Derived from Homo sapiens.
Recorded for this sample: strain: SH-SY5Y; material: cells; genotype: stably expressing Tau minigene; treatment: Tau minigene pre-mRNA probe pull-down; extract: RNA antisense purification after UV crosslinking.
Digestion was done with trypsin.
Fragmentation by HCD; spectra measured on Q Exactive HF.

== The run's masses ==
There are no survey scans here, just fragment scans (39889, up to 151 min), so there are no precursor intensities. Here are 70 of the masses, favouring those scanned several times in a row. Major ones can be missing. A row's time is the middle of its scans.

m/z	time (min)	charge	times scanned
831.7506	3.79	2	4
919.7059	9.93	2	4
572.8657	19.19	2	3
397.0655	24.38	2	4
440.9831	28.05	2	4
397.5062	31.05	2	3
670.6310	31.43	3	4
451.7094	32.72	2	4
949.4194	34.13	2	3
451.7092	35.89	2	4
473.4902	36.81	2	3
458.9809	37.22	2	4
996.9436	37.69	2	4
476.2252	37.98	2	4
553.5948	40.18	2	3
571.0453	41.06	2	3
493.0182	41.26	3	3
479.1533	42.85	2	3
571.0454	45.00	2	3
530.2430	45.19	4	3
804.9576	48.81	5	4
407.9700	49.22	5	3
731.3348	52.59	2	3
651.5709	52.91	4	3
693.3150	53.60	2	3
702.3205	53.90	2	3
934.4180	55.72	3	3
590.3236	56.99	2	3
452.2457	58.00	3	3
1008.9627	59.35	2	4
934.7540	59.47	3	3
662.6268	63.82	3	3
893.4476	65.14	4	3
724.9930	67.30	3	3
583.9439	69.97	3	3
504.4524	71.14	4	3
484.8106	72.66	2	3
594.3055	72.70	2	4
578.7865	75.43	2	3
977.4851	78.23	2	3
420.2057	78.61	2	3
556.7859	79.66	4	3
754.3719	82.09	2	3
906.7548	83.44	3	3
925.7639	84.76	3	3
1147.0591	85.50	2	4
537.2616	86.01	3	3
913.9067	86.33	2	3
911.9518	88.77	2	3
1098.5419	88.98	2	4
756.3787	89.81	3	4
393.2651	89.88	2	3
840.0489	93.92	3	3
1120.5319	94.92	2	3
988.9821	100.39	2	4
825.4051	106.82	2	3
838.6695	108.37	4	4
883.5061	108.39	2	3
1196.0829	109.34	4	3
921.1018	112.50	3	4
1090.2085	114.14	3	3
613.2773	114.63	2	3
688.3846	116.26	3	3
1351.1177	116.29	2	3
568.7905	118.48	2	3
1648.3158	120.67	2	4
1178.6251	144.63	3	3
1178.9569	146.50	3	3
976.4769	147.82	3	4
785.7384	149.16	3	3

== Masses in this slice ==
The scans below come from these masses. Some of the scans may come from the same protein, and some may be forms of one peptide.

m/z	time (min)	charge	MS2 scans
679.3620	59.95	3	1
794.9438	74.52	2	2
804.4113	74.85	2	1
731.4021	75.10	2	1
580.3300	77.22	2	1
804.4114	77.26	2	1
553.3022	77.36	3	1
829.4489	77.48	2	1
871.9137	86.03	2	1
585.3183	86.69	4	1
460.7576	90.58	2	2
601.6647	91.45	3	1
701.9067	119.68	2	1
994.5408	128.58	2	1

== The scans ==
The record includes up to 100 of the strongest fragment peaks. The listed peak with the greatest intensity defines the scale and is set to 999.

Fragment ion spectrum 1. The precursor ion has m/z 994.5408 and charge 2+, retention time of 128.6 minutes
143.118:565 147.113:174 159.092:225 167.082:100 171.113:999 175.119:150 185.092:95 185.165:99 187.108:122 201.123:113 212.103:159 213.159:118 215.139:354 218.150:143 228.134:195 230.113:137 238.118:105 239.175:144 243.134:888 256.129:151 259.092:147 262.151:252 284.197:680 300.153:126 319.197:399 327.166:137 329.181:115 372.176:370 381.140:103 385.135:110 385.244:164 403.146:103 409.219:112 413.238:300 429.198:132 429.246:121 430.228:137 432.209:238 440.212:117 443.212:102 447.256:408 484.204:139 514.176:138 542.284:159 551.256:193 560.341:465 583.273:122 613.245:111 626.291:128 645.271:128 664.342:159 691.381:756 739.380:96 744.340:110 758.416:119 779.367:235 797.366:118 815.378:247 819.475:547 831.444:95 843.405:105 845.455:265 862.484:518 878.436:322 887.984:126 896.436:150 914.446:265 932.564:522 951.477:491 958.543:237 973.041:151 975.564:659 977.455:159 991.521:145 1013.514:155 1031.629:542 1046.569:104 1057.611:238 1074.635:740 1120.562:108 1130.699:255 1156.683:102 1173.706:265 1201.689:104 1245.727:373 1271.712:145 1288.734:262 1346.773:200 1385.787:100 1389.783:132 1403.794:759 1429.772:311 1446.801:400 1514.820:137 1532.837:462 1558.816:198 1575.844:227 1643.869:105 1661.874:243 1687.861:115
Labelled peaks: 143.118 a2 | 147.113 y1 | 171.113 b2 | 185.165 int. VL-CO | 201.123 y2-NH3 | 212.103 int. QT-H2O | 213.159 int. VL | 215.139 int. LE-CO | 218.150 y2 | 230.113 int. QT | 243.134 int. LE | 259.092 int. EE | 284.197 b3 | 319.197 y3 | 372.176 int. LEE | 385.244 a4 | 403.146 int. EGTD | 413.238 b4 | 429.198 int. LEEG | 429.246 y4-H2O | 430.228 y4-NH3 | 447.256 y4 | 542.284 b5 | 560.341 y5 | 691.381 y6 | 797.366 b8-H2O | 815.378 b8 | 845.455 y7-NH3 | 862.484 y7 | 896.436 b9-H2O | 914.446 b9 | 958.543 y8-NH3 | 975.564 y8 | 1013.514 b10 | 1057.611 y9-NH3 | 1074.635 y9 | 1156.683 y10-NH3 | 1173.706 y10 | 1271.712 y11-NH3 | 1288.734 y11 | 1389.783 y12 | 1429.772 y13-NH3 | 1446.801 y13 | 1558.816 y14-NH3 | 1575.844 y14 | 1687.861 y15-NH3
Match: AVLEEGTDVVIK[+43.0058]MLQTAK (good, 90%)
Source protein: Isoleucine--tRNA ligase, mitochondrial (IARS2, Q9NSE4)

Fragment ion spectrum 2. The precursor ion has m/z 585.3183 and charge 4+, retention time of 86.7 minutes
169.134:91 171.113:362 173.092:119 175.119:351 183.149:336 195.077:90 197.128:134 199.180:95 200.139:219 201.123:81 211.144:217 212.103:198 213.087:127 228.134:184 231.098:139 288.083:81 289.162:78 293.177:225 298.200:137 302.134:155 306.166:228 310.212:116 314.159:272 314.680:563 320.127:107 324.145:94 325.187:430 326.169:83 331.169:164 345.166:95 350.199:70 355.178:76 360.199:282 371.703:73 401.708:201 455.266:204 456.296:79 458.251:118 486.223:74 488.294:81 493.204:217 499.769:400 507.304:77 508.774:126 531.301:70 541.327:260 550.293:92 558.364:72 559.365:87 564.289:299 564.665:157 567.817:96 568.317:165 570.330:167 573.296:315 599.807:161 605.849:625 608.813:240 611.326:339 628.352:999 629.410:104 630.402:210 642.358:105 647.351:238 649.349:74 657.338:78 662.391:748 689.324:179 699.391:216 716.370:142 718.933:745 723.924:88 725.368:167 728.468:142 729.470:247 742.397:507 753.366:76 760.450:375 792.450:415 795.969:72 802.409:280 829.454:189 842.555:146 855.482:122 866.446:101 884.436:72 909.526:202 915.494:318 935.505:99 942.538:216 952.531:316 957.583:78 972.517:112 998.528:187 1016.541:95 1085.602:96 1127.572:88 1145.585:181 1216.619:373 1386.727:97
Labelled peaks: 171.113 b2 | 175.119 y1 | 289.162 y2 | 302.134 int. TEA | 306.166 y5-NH3²⁺ | 310.212 int. PVL | 314.680 y5²⁺ | 325.187 int. PLN | 360.199 y3 | 371.703 y6²⁺ | 493.204 int. PEEH | 531.301 y4 | 611.326 y5-NH3 | 628.352 y5 | 649.349 b12-H2O²⁺ | 689.324 int. PEEHPV | 725.368 y6-NH3 | 742.397 y6 | 855.482 y7 | 935.505 y8-NH3 | 952.531 y8 | 972.517 b9 | 1016.541 b19-H2O²⁺ | 1085.602 b10 | 1386.727 b13
Match: VAPEEHPVLLTEAPLNPK[+43.0058]ANR (good, 90%)
Source protein: Actin, cytoplasmic 2 (ACTG1, P63261) (or a close relative)

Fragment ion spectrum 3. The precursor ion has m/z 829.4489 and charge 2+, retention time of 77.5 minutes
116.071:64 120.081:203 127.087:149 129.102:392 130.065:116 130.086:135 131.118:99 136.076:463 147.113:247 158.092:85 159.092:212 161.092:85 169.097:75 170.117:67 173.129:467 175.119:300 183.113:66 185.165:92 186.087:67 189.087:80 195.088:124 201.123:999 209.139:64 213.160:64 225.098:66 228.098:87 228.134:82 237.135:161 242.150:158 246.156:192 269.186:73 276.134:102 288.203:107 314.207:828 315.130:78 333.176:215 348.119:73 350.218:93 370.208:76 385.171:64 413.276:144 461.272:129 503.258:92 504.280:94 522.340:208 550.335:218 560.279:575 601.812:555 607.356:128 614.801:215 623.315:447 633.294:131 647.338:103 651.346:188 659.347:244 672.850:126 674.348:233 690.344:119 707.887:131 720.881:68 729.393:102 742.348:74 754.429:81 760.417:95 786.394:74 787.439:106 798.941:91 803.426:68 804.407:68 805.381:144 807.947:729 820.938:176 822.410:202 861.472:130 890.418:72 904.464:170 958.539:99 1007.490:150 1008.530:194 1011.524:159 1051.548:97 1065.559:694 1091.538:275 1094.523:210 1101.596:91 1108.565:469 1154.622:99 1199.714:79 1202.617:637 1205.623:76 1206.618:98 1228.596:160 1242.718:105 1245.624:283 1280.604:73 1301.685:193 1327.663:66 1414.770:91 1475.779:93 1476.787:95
Labelled peaks: 120.081 F immonium | 129.102 y1-H2O | 130.086 y1-NH3 | 147.113 y1 | 173.129 a2 | 183.113 b2-H2O | 201.123 b2 | 314.207 b3 | 333.176 y3 | 350.218 int. IVH | 413.276 b4 | 504.280 y4 | 522.340 a5 | 550.335 b5 | 607.356 b6 | 614.801 y11-NH3²⁺ | 623.315 y11²⁺ | 672.850 y12²⁺ | 690.344 y6 | 720.881 y13-NH3²⁺ | 729.393 y13²⁺ | 754.429 b7 | 786.394 y7-NH3 | 803.426 y7 | 820.938 prec-NH3²⁺ | 1051.548 y9 | 1091.538 y10-NH3 | 1108.565 y10 | 1154.622 b11 | 1228.596 y11-NH3 | 1245.624 y11 | 1327.663 y12-NH3
Match: TVIVHGFTLGEK[+43.0058]GEK (good, 85%); or something unlisted (speculative, 15%)
Source protein: Isoleucine--tRNA ligase, mitochondrial (IARS2, Q9NSE4)

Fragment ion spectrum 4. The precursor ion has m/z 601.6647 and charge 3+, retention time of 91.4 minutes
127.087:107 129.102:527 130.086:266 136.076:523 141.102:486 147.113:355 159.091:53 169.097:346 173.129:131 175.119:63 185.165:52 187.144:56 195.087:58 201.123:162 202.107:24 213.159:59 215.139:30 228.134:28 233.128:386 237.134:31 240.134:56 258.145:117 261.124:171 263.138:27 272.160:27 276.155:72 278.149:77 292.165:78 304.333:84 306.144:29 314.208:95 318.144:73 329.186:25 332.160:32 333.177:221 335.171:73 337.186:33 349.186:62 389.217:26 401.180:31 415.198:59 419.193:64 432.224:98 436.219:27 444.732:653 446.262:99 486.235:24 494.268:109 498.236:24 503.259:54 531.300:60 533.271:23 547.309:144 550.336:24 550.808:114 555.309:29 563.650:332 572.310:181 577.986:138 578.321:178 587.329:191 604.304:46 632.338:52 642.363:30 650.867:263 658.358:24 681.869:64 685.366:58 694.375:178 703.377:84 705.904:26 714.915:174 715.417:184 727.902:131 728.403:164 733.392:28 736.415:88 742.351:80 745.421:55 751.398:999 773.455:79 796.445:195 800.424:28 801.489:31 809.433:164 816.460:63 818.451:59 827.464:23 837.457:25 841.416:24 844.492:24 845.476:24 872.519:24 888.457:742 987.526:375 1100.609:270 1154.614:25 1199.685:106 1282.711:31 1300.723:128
Labelled peaks: 129.102 y1-H2O | 130.086 y1-NH3 | 136.076 Y immonium | 141.102 a2 | 147.113 y1 | 169.097 b2 | 173.129 int. TV-CO | 185.165 int. VI-CO | 187.144 int. TL-CO | 195.087 int. HG | 201.123 int. TV | 213.159 int. VI | 215.139 int. TL | 233.128 int. PY-CO | 237.134 int. VH | 258.145 y2-H2O | 261.124 int. PY | 272.160 int. TLG | 276.155 y2 | 306.144 int. GFT | 314.208 int. TVI | 332.160 b3 | 333.177 y3 | 335.171 int. YK[+43.0058] | 432.224 int. PYK[+43.0058] | 436.219 y8-NH3²⁺ | 444.732 y8²⁺ | 446.262 y4 | 486.235 b4-NH3 | 494.268 y9²⁺ | 503.259 b4 | 533.271 int. PYK[+43.0058]T | 547.309 y5 | 550.808 y10²⁺ | 555.309 b10²⁺ | 577.986 y15³⁺ | 578.321 y15³⁺ 13C | 604.304 b5 | 632.338 int. PYK[+43.0058]TV | 650.867 y12²⁺ | 685.366 b6-H2O | 694.375 y6 | 703.377 b6 | 727.902 y13-NH3²⁺ | 728.403 y13-NH3²⁺ 13C | 733.392 y7-H2O | 736.415 y13²⁺ | 745.421 int. PYK[+43.0058]TVI | 751.398 y7 | 809.433 y14-NH3²⁺ | 816.460 b7 | 888.457 y8 | 987.526 y9 | 1100.609 y10 | 1199.685 y11 | 1282.711 y12-H2O | 1300.723 y12
Match: APYK[+43.0058]TVIVHGFTLGEK (good, 90%)
Source protein: Isoleucine--tRNA ligase, mitochondrial (IARS2, Q9NSE4)

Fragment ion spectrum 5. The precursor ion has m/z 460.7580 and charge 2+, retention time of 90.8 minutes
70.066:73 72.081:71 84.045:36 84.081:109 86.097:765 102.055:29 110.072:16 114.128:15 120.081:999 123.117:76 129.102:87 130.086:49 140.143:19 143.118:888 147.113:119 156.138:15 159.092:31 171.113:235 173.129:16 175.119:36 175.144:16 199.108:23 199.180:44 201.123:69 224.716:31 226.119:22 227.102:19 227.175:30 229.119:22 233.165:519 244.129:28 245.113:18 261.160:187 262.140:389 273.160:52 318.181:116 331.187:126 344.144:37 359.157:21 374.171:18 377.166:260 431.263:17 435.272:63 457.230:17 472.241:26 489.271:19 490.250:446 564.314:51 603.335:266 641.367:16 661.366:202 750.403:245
Labelled peaks: 84.081 K-NH3 immonium | 86.097 L/I immonium | 120.081 F immonium | 129.102 y1-H2O | 130.086 y1-NH3 | 143.118 a2 | 147.113 y1 | 171.113 b2 | 199.180 int. II-CO | 201.123 int. ID-CO | 227.175 int. II | 229.119 int. ID | 233.165 int. LF-CO | 244.129 y2-H2O | 245.113 y2-NH3 | 261.160 int. LF | 262.140 y2 | 318.181 b3 | 344.144 int. IDD | 359.157 y3-H2O | 377.166 y3 | 431.263 b4 | 457.230 int. IIDD | 472.241 y4-H2O | 489.271 int. FIID | 490.250 y4 | 603.335 y5 | 641.367 b6-H2O | 750.403 y6
Match: GLFIIDDK (firm, 99%)
Source protein: Peroxiredoxin-1 (PRDX1, Q06830) (or a close relative)

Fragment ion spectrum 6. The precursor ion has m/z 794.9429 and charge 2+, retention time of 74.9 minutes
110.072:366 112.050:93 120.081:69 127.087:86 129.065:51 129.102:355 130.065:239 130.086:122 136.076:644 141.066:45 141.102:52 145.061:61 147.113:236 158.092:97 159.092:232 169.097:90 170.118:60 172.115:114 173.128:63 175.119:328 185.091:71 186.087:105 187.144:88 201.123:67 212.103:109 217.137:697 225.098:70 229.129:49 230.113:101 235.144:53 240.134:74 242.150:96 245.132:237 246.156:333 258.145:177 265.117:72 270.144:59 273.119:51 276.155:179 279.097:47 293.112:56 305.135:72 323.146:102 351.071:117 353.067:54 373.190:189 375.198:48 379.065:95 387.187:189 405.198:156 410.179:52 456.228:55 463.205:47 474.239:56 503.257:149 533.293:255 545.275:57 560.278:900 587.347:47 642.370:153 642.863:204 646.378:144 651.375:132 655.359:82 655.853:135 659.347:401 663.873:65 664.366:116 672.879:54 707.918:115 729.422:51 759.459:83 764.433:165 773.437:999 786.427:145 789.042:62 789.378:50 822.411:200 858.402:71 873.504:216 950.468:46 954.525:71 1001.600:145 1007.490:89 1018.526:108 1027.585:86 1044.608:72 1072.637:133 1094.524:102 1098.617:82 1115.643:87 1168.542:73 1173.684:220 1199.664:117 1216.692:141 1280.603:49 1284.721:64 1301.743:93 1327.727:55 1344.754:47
Labelled peaks: 129.102 y1-H2O | 130.086 y1-NH3 | 147.113 y1 | 217.137 a2 | 245.132 b2 | 258.145 y2-H2O | 276.155 y2 | 373.190 b3 | 387.187 y3-H2O | 405.198 y3 | 456.228 b4-H2O | 474.239 b4 | 533.293 y4 | 545.275 b5 | 646.378 y5 | 663.873 y11-H2O²⁺ | 664.366 y11-NH3²⁺ | 672.879 y11²⁺ | 729.422 y12²⁺ | 759.459 y6 | 786.427 prec-NH3²⁺ | 873.504 y7 | 1027.585 y8-NH3 | 1044.608 y8 | 1098.617 y9-NH3 | 1115.643 y9 | 1199.664 y10-NH3 | 1216.692 y10 | 1327.727 y11-NH3 | 1344.754 y11
Match: MLQTAK[+43.0058]NLLKEEK (good, 90%)
Source protein: Isoleucine--tRNA ligase, mitochondrial (IARS2, Q9NSE4)

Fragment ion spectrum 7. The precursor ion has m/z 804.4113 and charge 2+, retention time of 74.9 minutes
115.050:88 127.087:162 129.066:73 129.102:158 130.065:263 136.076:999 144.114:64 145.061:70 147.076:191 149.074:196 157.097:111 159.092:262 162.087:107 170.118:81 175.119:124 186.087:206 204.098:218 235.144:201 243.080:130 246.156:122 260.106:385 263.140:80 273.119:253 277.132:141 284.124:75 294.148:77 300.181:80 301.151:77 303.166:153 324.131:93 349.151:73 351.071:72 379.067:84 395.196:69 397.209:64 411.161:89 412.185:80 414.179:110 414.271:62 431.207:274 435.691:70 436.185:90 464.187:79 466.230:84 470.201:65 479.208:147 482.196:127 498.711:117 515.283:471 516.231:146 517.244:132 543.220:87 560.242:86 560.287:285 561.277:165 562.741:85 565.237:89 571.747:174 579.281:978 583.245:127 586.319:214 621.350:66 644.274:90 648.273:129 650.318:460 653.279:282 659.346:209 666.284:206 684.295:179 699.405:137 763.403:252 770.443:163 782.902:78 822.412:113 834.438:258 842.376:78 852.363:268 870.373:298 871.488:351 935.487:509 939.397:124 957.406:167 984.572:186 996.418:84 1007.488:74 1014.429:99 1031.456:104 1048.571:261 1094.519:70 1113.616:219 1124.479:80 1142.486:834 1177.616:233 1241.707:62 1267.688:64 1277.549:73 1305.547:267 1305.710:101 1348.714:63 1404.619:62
Labelled peaks: 129.102 y1-H2O | 243.080 b2-NH3 | 260.106 b2 | 294.148 y2 | 395.196 y3 | 414.179 b3-NH3 | 431.207 b3 | 515.283 y5-CH4SO | 543.220 b4-NH3 | 579.281 y5 | 586.319 y6-CH4SO | 650.318 y6 | 699.405 y7-CH4SO | 763.403 y7 | 770.443 y8-CH4SO | 834.438 y8 | 871.488 y9-CH4SO | 935.487 y9 | 984.572 y10-CH4SO | 1048.571 y10 | 1113.616 y11-CH4SO | 1177.616 y11 | 1348.714 y12
Match: MQK[+43.0058]EITALAPSTM[+15.9949]K (good, 90%)
Source protein: Actin, cytoplasmic 2 (ACTG1, P63261) (or a close relative)

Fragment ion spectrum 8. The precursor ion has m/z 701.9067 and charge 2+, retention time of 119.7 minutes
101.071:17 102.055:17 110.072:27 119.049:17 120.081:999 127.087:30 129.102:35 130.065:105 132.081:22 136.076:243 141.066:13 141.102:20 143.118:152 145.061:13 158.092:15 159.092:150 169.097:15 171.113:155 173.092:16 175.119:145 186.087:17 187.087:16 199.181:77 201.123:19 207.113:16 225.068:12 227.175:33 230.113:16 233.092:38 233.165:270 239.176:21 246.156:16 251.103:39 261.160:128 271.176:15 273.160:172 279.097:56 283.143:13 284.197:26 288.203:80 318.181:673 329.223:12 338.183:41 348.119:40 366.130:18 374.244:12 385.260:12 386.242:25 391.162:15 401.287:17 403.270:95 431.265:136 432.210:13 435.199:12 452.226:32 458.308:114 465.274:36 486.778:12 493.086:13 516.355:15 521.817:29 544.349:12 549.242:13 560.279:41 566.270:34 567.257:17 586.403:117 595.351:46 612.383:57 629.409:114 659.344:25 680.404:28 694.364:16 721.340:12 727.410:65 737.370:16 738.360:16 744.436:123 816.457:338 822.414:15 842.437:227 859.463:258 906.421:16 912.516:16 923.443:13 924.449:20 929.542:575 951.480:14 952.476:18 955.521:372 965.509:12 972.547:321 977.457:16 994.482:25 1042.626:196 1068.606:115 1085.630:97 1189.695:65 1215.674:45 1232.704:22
Compared with scan 5, this peptide measures about 482.30 Da heavier. The peaks in common include that scan's b2, b3 and b4. Moved by the same mass: scan 5's y1 to 629.409 (y5 here), y2 to 744.436 (y6 here), y3 to 859.463 (y7 here), y4 to 972.547 (y8 here), y5 to 1085.630 (y9 here).
Labelled peaks: 120.081 F immonium | 143.118 a2 | 158.092 y1-NH3 | 171.113 b2 | 175.119 y1 | 199.181 int. II-CO | 227.175 int. II | 233.165 int. LF-CO | 261.160 int. LF | 271.176 y2-NH3 | 284.197 int. GIL | 288.203 y2 | 318.181 b3 | 374.244 int. LFI | 401.287 y3 | 403.270 a4 | 431.265 b4 | 458.308 y4 | 486.778 y8²⁺ | 516.355 a5 | 544.349 b5 | 612.383 y5-NH3 | 629.409 y5 | 727.410 y6-NH3 | 744.436 y6 | 842.437 y7-NH3 | 859.463 y7 | 955.521 y8-NH3 | 972.547 y8 | 1068.606 y9-NH3 | 1085.630 y9 | 1215.674 y10-NH3 | 1232.704 y10
Match: GLFIIDDK[+43.0058]GILR (good, 90%)
Source protein: Peroxiredoxin-1 (PRDX1, Q06830) (or a close relative)

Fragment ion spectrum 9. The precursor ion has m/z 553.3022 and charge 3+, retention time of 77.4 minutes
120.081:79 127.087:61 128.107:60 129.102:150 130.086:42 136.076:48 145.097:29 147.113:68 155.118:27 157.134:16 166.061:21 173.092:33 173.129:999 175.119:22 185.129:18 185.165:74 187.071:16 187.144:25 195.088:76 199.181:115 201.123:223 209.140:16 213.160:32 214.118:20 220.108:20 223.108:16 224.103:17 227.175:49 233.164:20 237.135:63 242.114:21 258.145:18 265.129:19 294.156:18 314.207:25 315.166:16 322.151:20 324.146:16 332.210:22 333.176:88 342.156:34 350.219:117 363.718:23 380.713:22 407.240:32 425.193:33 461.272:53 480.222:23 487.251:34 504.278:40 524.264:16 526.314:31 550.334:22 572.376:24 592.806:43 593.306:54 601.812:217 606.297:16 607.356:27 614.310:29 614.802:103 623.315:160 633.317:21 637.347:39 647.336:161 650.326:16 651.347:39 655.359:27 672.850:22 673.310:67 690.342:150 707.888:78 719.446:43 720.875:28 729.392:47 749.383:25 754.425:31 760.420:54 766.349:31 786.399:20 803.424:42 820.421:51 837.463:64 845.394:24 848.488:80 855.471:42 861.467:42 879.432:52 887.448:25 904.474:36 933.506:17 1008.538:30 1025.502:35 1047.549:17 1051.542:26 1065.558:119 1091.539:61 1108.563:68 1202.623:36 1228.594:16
Same neutral mass as scan 3, in a different charge state and at about the same time. The peaks in common include scan 3's y4, y6, y7, y9, y10, y11²⁺, y12²⁺ and y13²⁺.
Labelled peaks: 120.081 F immonium | 129.102 y1-H2O | 130.086 y1-NH3 | 147.113 y1 | 173.129 a2 | 185.165 int. VI-CO | 187.071 int. GE | 195.088 int. HG | 201.123 b2 | 209.140 int. VH-CO | 213.160 int. VI | 237.135 int. VH | 258.145 y2-H2O | 294.156 int. VHG | 314.207 b3 | 315.166 y3-H2O | 333.176 y3 | 342.156 int. HGF | 350.219 int. IVH | 407.240 int. IVHG | 487.251 y4-NH3 | 504.278 y4 | 550.334 b5 | 607.356 b6 | 614.310 y11-H2O²⁺ | 614.802 y11-NH3²⁺ | 623.315 y11²⁺ | 633.317 y5 | 672.850 y12²⁺ | 673.310 y6-NH3 | 690.342 y6 | 720.875 y13-NH3²⁺ | 729.392 y13²⁺ | 754.425 b7 | 786.399 y7-NH3 | 803.424 y7 | 837.463 b8-H2O | 855.471 b8 | 887.448 y8-NH3 | 904.474 y8 | 1051.542 y9 | 1091.539 y10-NH3 | 1108.563 y10 | 1228.594 y11-NH3
Match: TVIVHGFTLGEK[+43.0058]GEK (good, 90%)
Source protein: Isoleucine--tRNA ligase, mitochondrial (IARS2, Q9NSE4)

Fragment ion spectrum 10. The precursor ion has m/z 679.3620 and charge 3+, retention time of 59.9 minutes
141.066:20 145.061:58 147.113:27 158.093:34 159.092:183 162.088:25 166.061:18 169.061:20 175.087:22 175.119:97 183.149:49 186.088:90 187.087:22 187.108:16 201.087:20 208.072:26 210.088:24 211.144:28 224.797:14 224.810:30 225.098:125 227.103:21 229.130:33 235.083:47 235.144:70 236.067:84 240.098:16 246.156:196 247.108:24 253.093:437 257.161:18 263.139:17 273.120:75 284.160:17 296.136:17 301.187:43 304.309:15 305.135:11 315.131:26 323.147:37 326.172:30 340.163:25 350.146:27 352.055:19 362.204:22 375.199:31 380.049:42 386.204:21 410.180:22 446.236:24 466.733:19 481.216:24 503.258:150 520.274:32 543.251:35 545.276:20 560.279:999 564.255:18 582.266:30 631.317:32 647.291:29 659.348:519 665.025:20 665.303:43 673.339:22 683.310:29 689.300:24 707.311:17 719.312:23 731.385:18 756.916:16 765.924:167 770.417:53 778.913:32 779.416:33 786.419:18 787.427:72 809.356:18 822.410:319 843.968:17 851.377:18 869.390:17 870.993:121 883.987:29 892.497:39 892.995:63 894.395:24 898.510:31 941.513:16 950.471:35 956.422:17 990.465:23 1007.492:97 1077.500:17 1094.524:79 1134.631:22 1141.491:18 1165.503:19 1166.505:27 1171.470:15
Labelled peaks: 147.113 y1 | 225.098 a2 | 235.083 b2-H2O | 253.093 b2 | 257.161 y2-H2O | 326.172 int. PEV | 350.146 b3 | 362.204 y3 | 520.274 y5 | 560.279 b5 | 770.417 y7 | 778.913 y14-NH3²⁺ | 779.416 y14-NH3²⁺ 13C | 787.427 y14²⁺ | 843.968 y15²⁺ | 883.987 y16-NH3²⁺ | 892.497 y16²⁺ | 892.995 y16²⁺ 13C | 941.513 y8
Match: DHPLPEVAHVK[+43.0058]HLSASQK (tentative, 40%); or something unlisted (tentative, 60%)
Source protein: Cytochrome c oxidase subunit 4 isoform 1, mitochondrial (COX4I1, P13073), if the peptide is right

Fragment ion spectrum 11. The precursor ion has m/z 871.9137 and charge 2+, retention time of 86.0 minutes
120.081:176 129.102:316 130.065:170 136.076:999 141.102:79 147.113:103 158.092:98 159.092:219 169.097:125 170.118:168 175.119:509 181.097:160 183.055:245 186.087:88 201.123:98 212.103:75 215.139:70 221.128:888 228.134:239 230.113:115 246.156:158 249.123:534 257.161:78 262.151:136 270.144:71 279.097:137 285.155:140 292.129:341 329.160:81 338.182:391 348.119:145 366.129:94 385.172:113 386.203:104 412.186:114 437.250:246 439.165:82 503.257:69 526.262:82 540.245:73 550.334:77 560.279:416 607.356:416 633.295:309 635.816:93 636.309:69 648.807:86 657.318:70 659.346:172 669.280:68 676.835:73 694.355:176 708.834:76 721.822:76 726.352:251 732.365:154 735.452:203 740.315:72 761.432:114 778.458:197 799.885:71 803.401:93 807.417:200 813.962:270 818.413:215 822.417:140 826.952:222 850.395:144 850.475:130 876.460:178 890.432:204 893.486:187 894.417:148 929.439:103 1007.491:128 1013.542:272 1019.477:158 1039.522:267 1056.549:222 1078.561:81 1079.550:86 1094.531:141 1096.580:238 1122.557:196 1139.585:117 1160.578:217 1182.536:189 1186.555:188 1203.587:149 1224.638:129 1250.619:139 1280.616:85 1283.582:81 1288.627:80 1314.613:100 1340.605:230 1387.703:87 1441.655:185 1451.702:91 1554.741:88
Labelled peaks: none made
Match: unassigned

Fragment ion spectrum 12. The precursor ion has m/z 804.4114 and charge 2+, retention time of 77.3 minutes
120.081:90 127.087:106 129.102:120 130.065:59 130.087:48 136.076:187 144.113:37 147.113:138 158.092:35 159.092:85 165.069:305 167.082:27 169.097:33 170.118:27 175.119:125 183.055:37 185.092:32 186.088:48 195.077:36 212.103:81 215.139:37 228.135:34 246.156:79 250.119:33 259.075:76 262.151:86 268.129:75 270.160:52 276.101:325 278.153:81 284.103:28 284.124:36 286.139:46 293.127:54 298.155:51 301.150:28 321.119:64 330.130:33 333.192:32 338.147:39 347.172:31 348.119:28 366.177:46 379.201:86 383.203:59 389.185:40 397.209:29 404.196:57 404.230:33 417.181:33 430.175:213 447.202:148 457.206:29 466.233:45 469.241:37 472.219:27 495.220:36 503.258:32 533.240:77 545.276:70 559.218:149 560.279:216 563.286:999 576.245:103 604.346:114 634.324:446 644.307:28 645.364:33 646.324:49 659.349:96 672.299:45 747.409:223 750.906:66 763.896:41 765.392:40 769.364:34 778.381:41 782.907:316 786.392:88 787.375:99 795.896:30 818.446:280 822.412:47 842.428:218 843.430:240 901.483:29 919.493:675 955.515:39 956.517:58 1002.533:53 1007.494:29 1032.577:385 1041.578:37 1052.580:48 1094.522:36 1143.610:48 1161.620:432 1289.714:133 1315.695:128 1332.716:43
Labelled peaks: 129.102 y1-H2O | 130.087 y1-NH3 | 147.113 y1 | 167.082 int. PS-H2O | 169.097 int. AP | 185.092 int. PS | 212.103 b2-CH4SO | 215.139 int. IT | 259.075 b2-NH3 | 268.129 int. PST-H2O | 276.101 b2 | 278.153 y2 | 286.139 int. PST | 301.150 int. K[+43.0058]E | 379.201 y3 | 383.203 b3-CH4SO | 417.181 int. PSTM | 430.175 b3-NH3 | 447.202 b3 | 466.233 y4 | 545.276 y5-H2O | 559.218 b4-NH3 | 563.286 y5 | 576.245 b4 | 634.324 y6 | 672.299 b5-NH3 | 747.409 y7 | 795.896 prec-NH3²⁺ | 818.446 y8 | 901.483 y9-H2O | 919.493 y9 | 1032.577 y10 | 1143.610 y11-H2O | 1161.620 y11 | 1315.695 y12-NH3 | 1332.716 y12
Match: M[+15.9949]QK[+43.0058]EITALAPSTMK (good, 90%)
Source protein: Actin, cytoplasmic 2 (ACTG1, P63261) (or a close relative)

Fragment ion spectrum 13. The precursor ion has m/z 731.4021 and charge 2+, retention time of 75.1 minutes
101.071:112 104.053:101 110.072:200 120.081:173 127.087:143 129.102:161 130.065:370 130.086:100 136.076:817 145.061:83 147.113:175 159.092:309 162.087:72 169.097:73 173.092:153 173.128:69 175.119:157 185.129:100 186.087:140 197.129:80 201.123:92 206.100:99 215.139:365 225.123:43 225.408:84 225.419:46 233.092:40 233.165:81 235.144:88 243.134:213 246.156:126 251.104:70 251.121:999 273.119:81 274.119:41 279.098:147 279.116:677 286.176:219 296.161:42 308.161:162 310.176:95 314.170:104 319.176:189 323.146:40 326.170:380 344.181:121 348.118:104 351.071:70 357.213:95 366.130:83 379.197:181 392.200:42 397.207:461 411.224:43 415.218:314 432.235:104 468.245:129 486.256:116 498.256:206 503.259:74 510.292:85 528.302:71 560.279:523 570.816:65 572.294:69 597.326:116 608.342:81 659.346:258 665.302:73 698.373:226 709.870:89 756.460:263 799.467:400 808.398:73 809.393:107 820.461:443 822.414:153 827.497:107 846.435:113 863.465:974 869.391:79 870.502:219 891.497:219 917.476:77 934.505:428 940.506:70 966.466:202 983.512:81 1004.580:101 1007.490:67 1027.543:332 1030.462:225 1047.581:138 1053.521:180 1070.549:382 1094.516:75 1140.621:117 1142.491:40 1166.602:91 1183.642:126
Labelled peaks: 104.053 M immonium | 129.102 y1-H2O | 130.086 y1-NH3 | 147.113 y1 | 215.139 a2 | 225.123 b2-H2O | 243.134 b2 | 286.176 int. ITA | 326.170 b3-H2O | 344.181 b3 | 357.213 int. TALA | 397.207 b4-H2O | 415.218 b4 | 432.235 y7²⁺ | 510.292 b5-H2O | 528.302 b5 | 799.467 y7-CH4SO | 846.435 y7-NH3 | 863.465 y7 | 870.502 y8-CH4SO | 917.476 y8-NH3 | 934.505 y8 | 1047.581 y9
Match: EITALAPSTM[+15.9949]K[+43.0058]IK (good, 90%)
Source protein: Actin, cytoplasmic 2 (ACTG1, P63261) (or a close relative)

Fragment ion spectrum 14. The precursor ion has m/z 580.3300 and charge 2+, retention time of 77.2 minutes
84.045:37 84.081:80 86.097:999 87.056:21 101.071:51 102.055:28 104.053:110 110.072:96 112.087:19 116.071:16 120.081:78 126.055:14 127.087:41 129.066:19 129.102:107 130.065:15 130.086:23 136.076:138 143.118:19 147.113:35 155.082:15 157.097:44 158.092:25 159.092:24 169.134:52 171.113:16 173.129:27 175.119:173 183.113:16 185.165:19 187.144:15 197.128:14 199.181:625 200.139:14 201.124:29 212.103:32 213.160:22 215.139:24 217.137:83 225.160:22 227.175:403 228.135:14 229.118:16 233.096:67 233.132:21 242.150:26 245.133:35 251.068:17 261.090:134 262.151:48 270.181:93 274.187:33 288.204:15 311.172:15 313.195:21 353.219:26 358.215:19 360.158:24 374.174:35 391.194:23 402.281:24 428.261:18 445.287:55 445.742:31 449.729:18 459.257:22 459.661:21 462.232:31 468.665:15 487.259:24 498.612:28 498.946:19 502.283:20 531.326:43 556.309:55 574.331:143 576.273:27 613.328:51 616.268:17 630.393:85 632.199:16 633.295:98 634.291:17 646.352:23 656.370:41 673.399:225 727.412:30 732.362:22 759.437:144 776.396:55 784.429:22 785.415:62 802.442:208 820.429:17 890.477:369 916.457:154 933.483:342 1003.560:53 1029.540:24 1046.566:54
Labelled peaks: 84.045 E-H2O immonium | 86.097 L/I immonium | 102.055 E immonium | 104.053 M immonium | 112.087 R-NH3 immonium | 158.092 y1-NH3 | 175.119 y1 | 199.181 a2 | 201.124 int. EV-CO | 217.137 int. LM-CO | 227.175 b2 | 229.118 int. EV | 233.096 int. ME-CO | 245.133 int. LM | 261.090 int. ME | 274.187 y2 | 358.215 b3 | 360.158 int. MEV | 374.174 int. LME | 428.261 y3-NH3 | 445.287 y3 | 487.259 b4 | 574.331 y4 | 656.370 y5-NH3 | 673.399 y5 | 784.429 y6-H2O | 785.415 y6-NH3 | 802.442 y6 | 916.457 y7-NH3 | 933.483 y7 | 1029.540 y8-NH3 | 1046.566 y8
Match: ILMEVEK[+43.0058]VR (good, 90%)
Source protein: Putative RNA-binding protein Luc7-like 1 (LUC7L, Q9NQ29)

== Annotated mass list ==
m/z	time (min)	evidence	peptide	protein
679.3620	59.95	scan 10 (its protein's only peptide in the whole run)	DHPLPEVAHVK[+43.0058]HLSASQK (only a guess)	COX4I1, if the peptide is right (rests on one peptide)
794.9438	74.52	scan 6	MLQTAK[+43.0058]NLLKEEK	IARS2
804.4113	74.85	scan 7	MQK[+43.0058]EITALAPSTM[+15.9949]K	ACTG1 (or a close relative)
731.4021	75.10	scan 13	EITALAPSTM[+15.9949]K[+43.0058]IK	ACTG1 (or a close relative)
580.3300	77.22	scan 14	ILMEVEK[+43.0058]VR	LUC7L
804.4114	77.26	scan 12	M[+15.9949]QK[+43.0058]EITALAPSTMK	ACTG1 (or a close relative)
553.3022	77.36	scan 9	TVIVHGFTLGEK[+43.0058]GEK	IARS2
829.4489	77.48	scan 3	TVIVHGFTLGEK[+43.0058]GEK	IARS2
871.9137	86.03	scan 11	unlabelled	-
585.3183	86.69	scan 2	VAPEEHPVLLTEAPLNPK[+43.0058]ANR	ACTG1 (or a close relative)
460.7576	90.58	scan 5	GLFIIDDK	PRDX1 (or a close relative)
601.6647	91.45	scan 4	APYK[+43.0058]TVIVHGFTLGEK	IARS2
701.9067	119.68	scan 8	GLFIIDDK[+43.0058]GILR	PRDX1 (or a close relative)
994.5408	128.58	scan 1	AVLEEGTDVVIK[+43.0058]MLQTAK	IARS2

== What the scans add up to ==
- Scans 1, 3, 4, 6 and 9: 4 peptides of Isoleucine--tRNA ligase, mitochondrial (IARS2, Q9NSE4). These scans cover residues 434-458 and 646-664 of its 1012 residues.
- Scans 2, 7, 12 and 13: 3 peptides of Actin, cytoplasmic 2 (ACTG1, P63261). These scans cover residues 96-116 and 313-328 of its 375 residues. Each could also come from a close relative.
- Scans 5 and 8: 2 peptides of Peroxiredoxin-1 (PRDX1, Q06830). These scans cover residues 129-140 of its 199 residues. Each could also come from a close relative.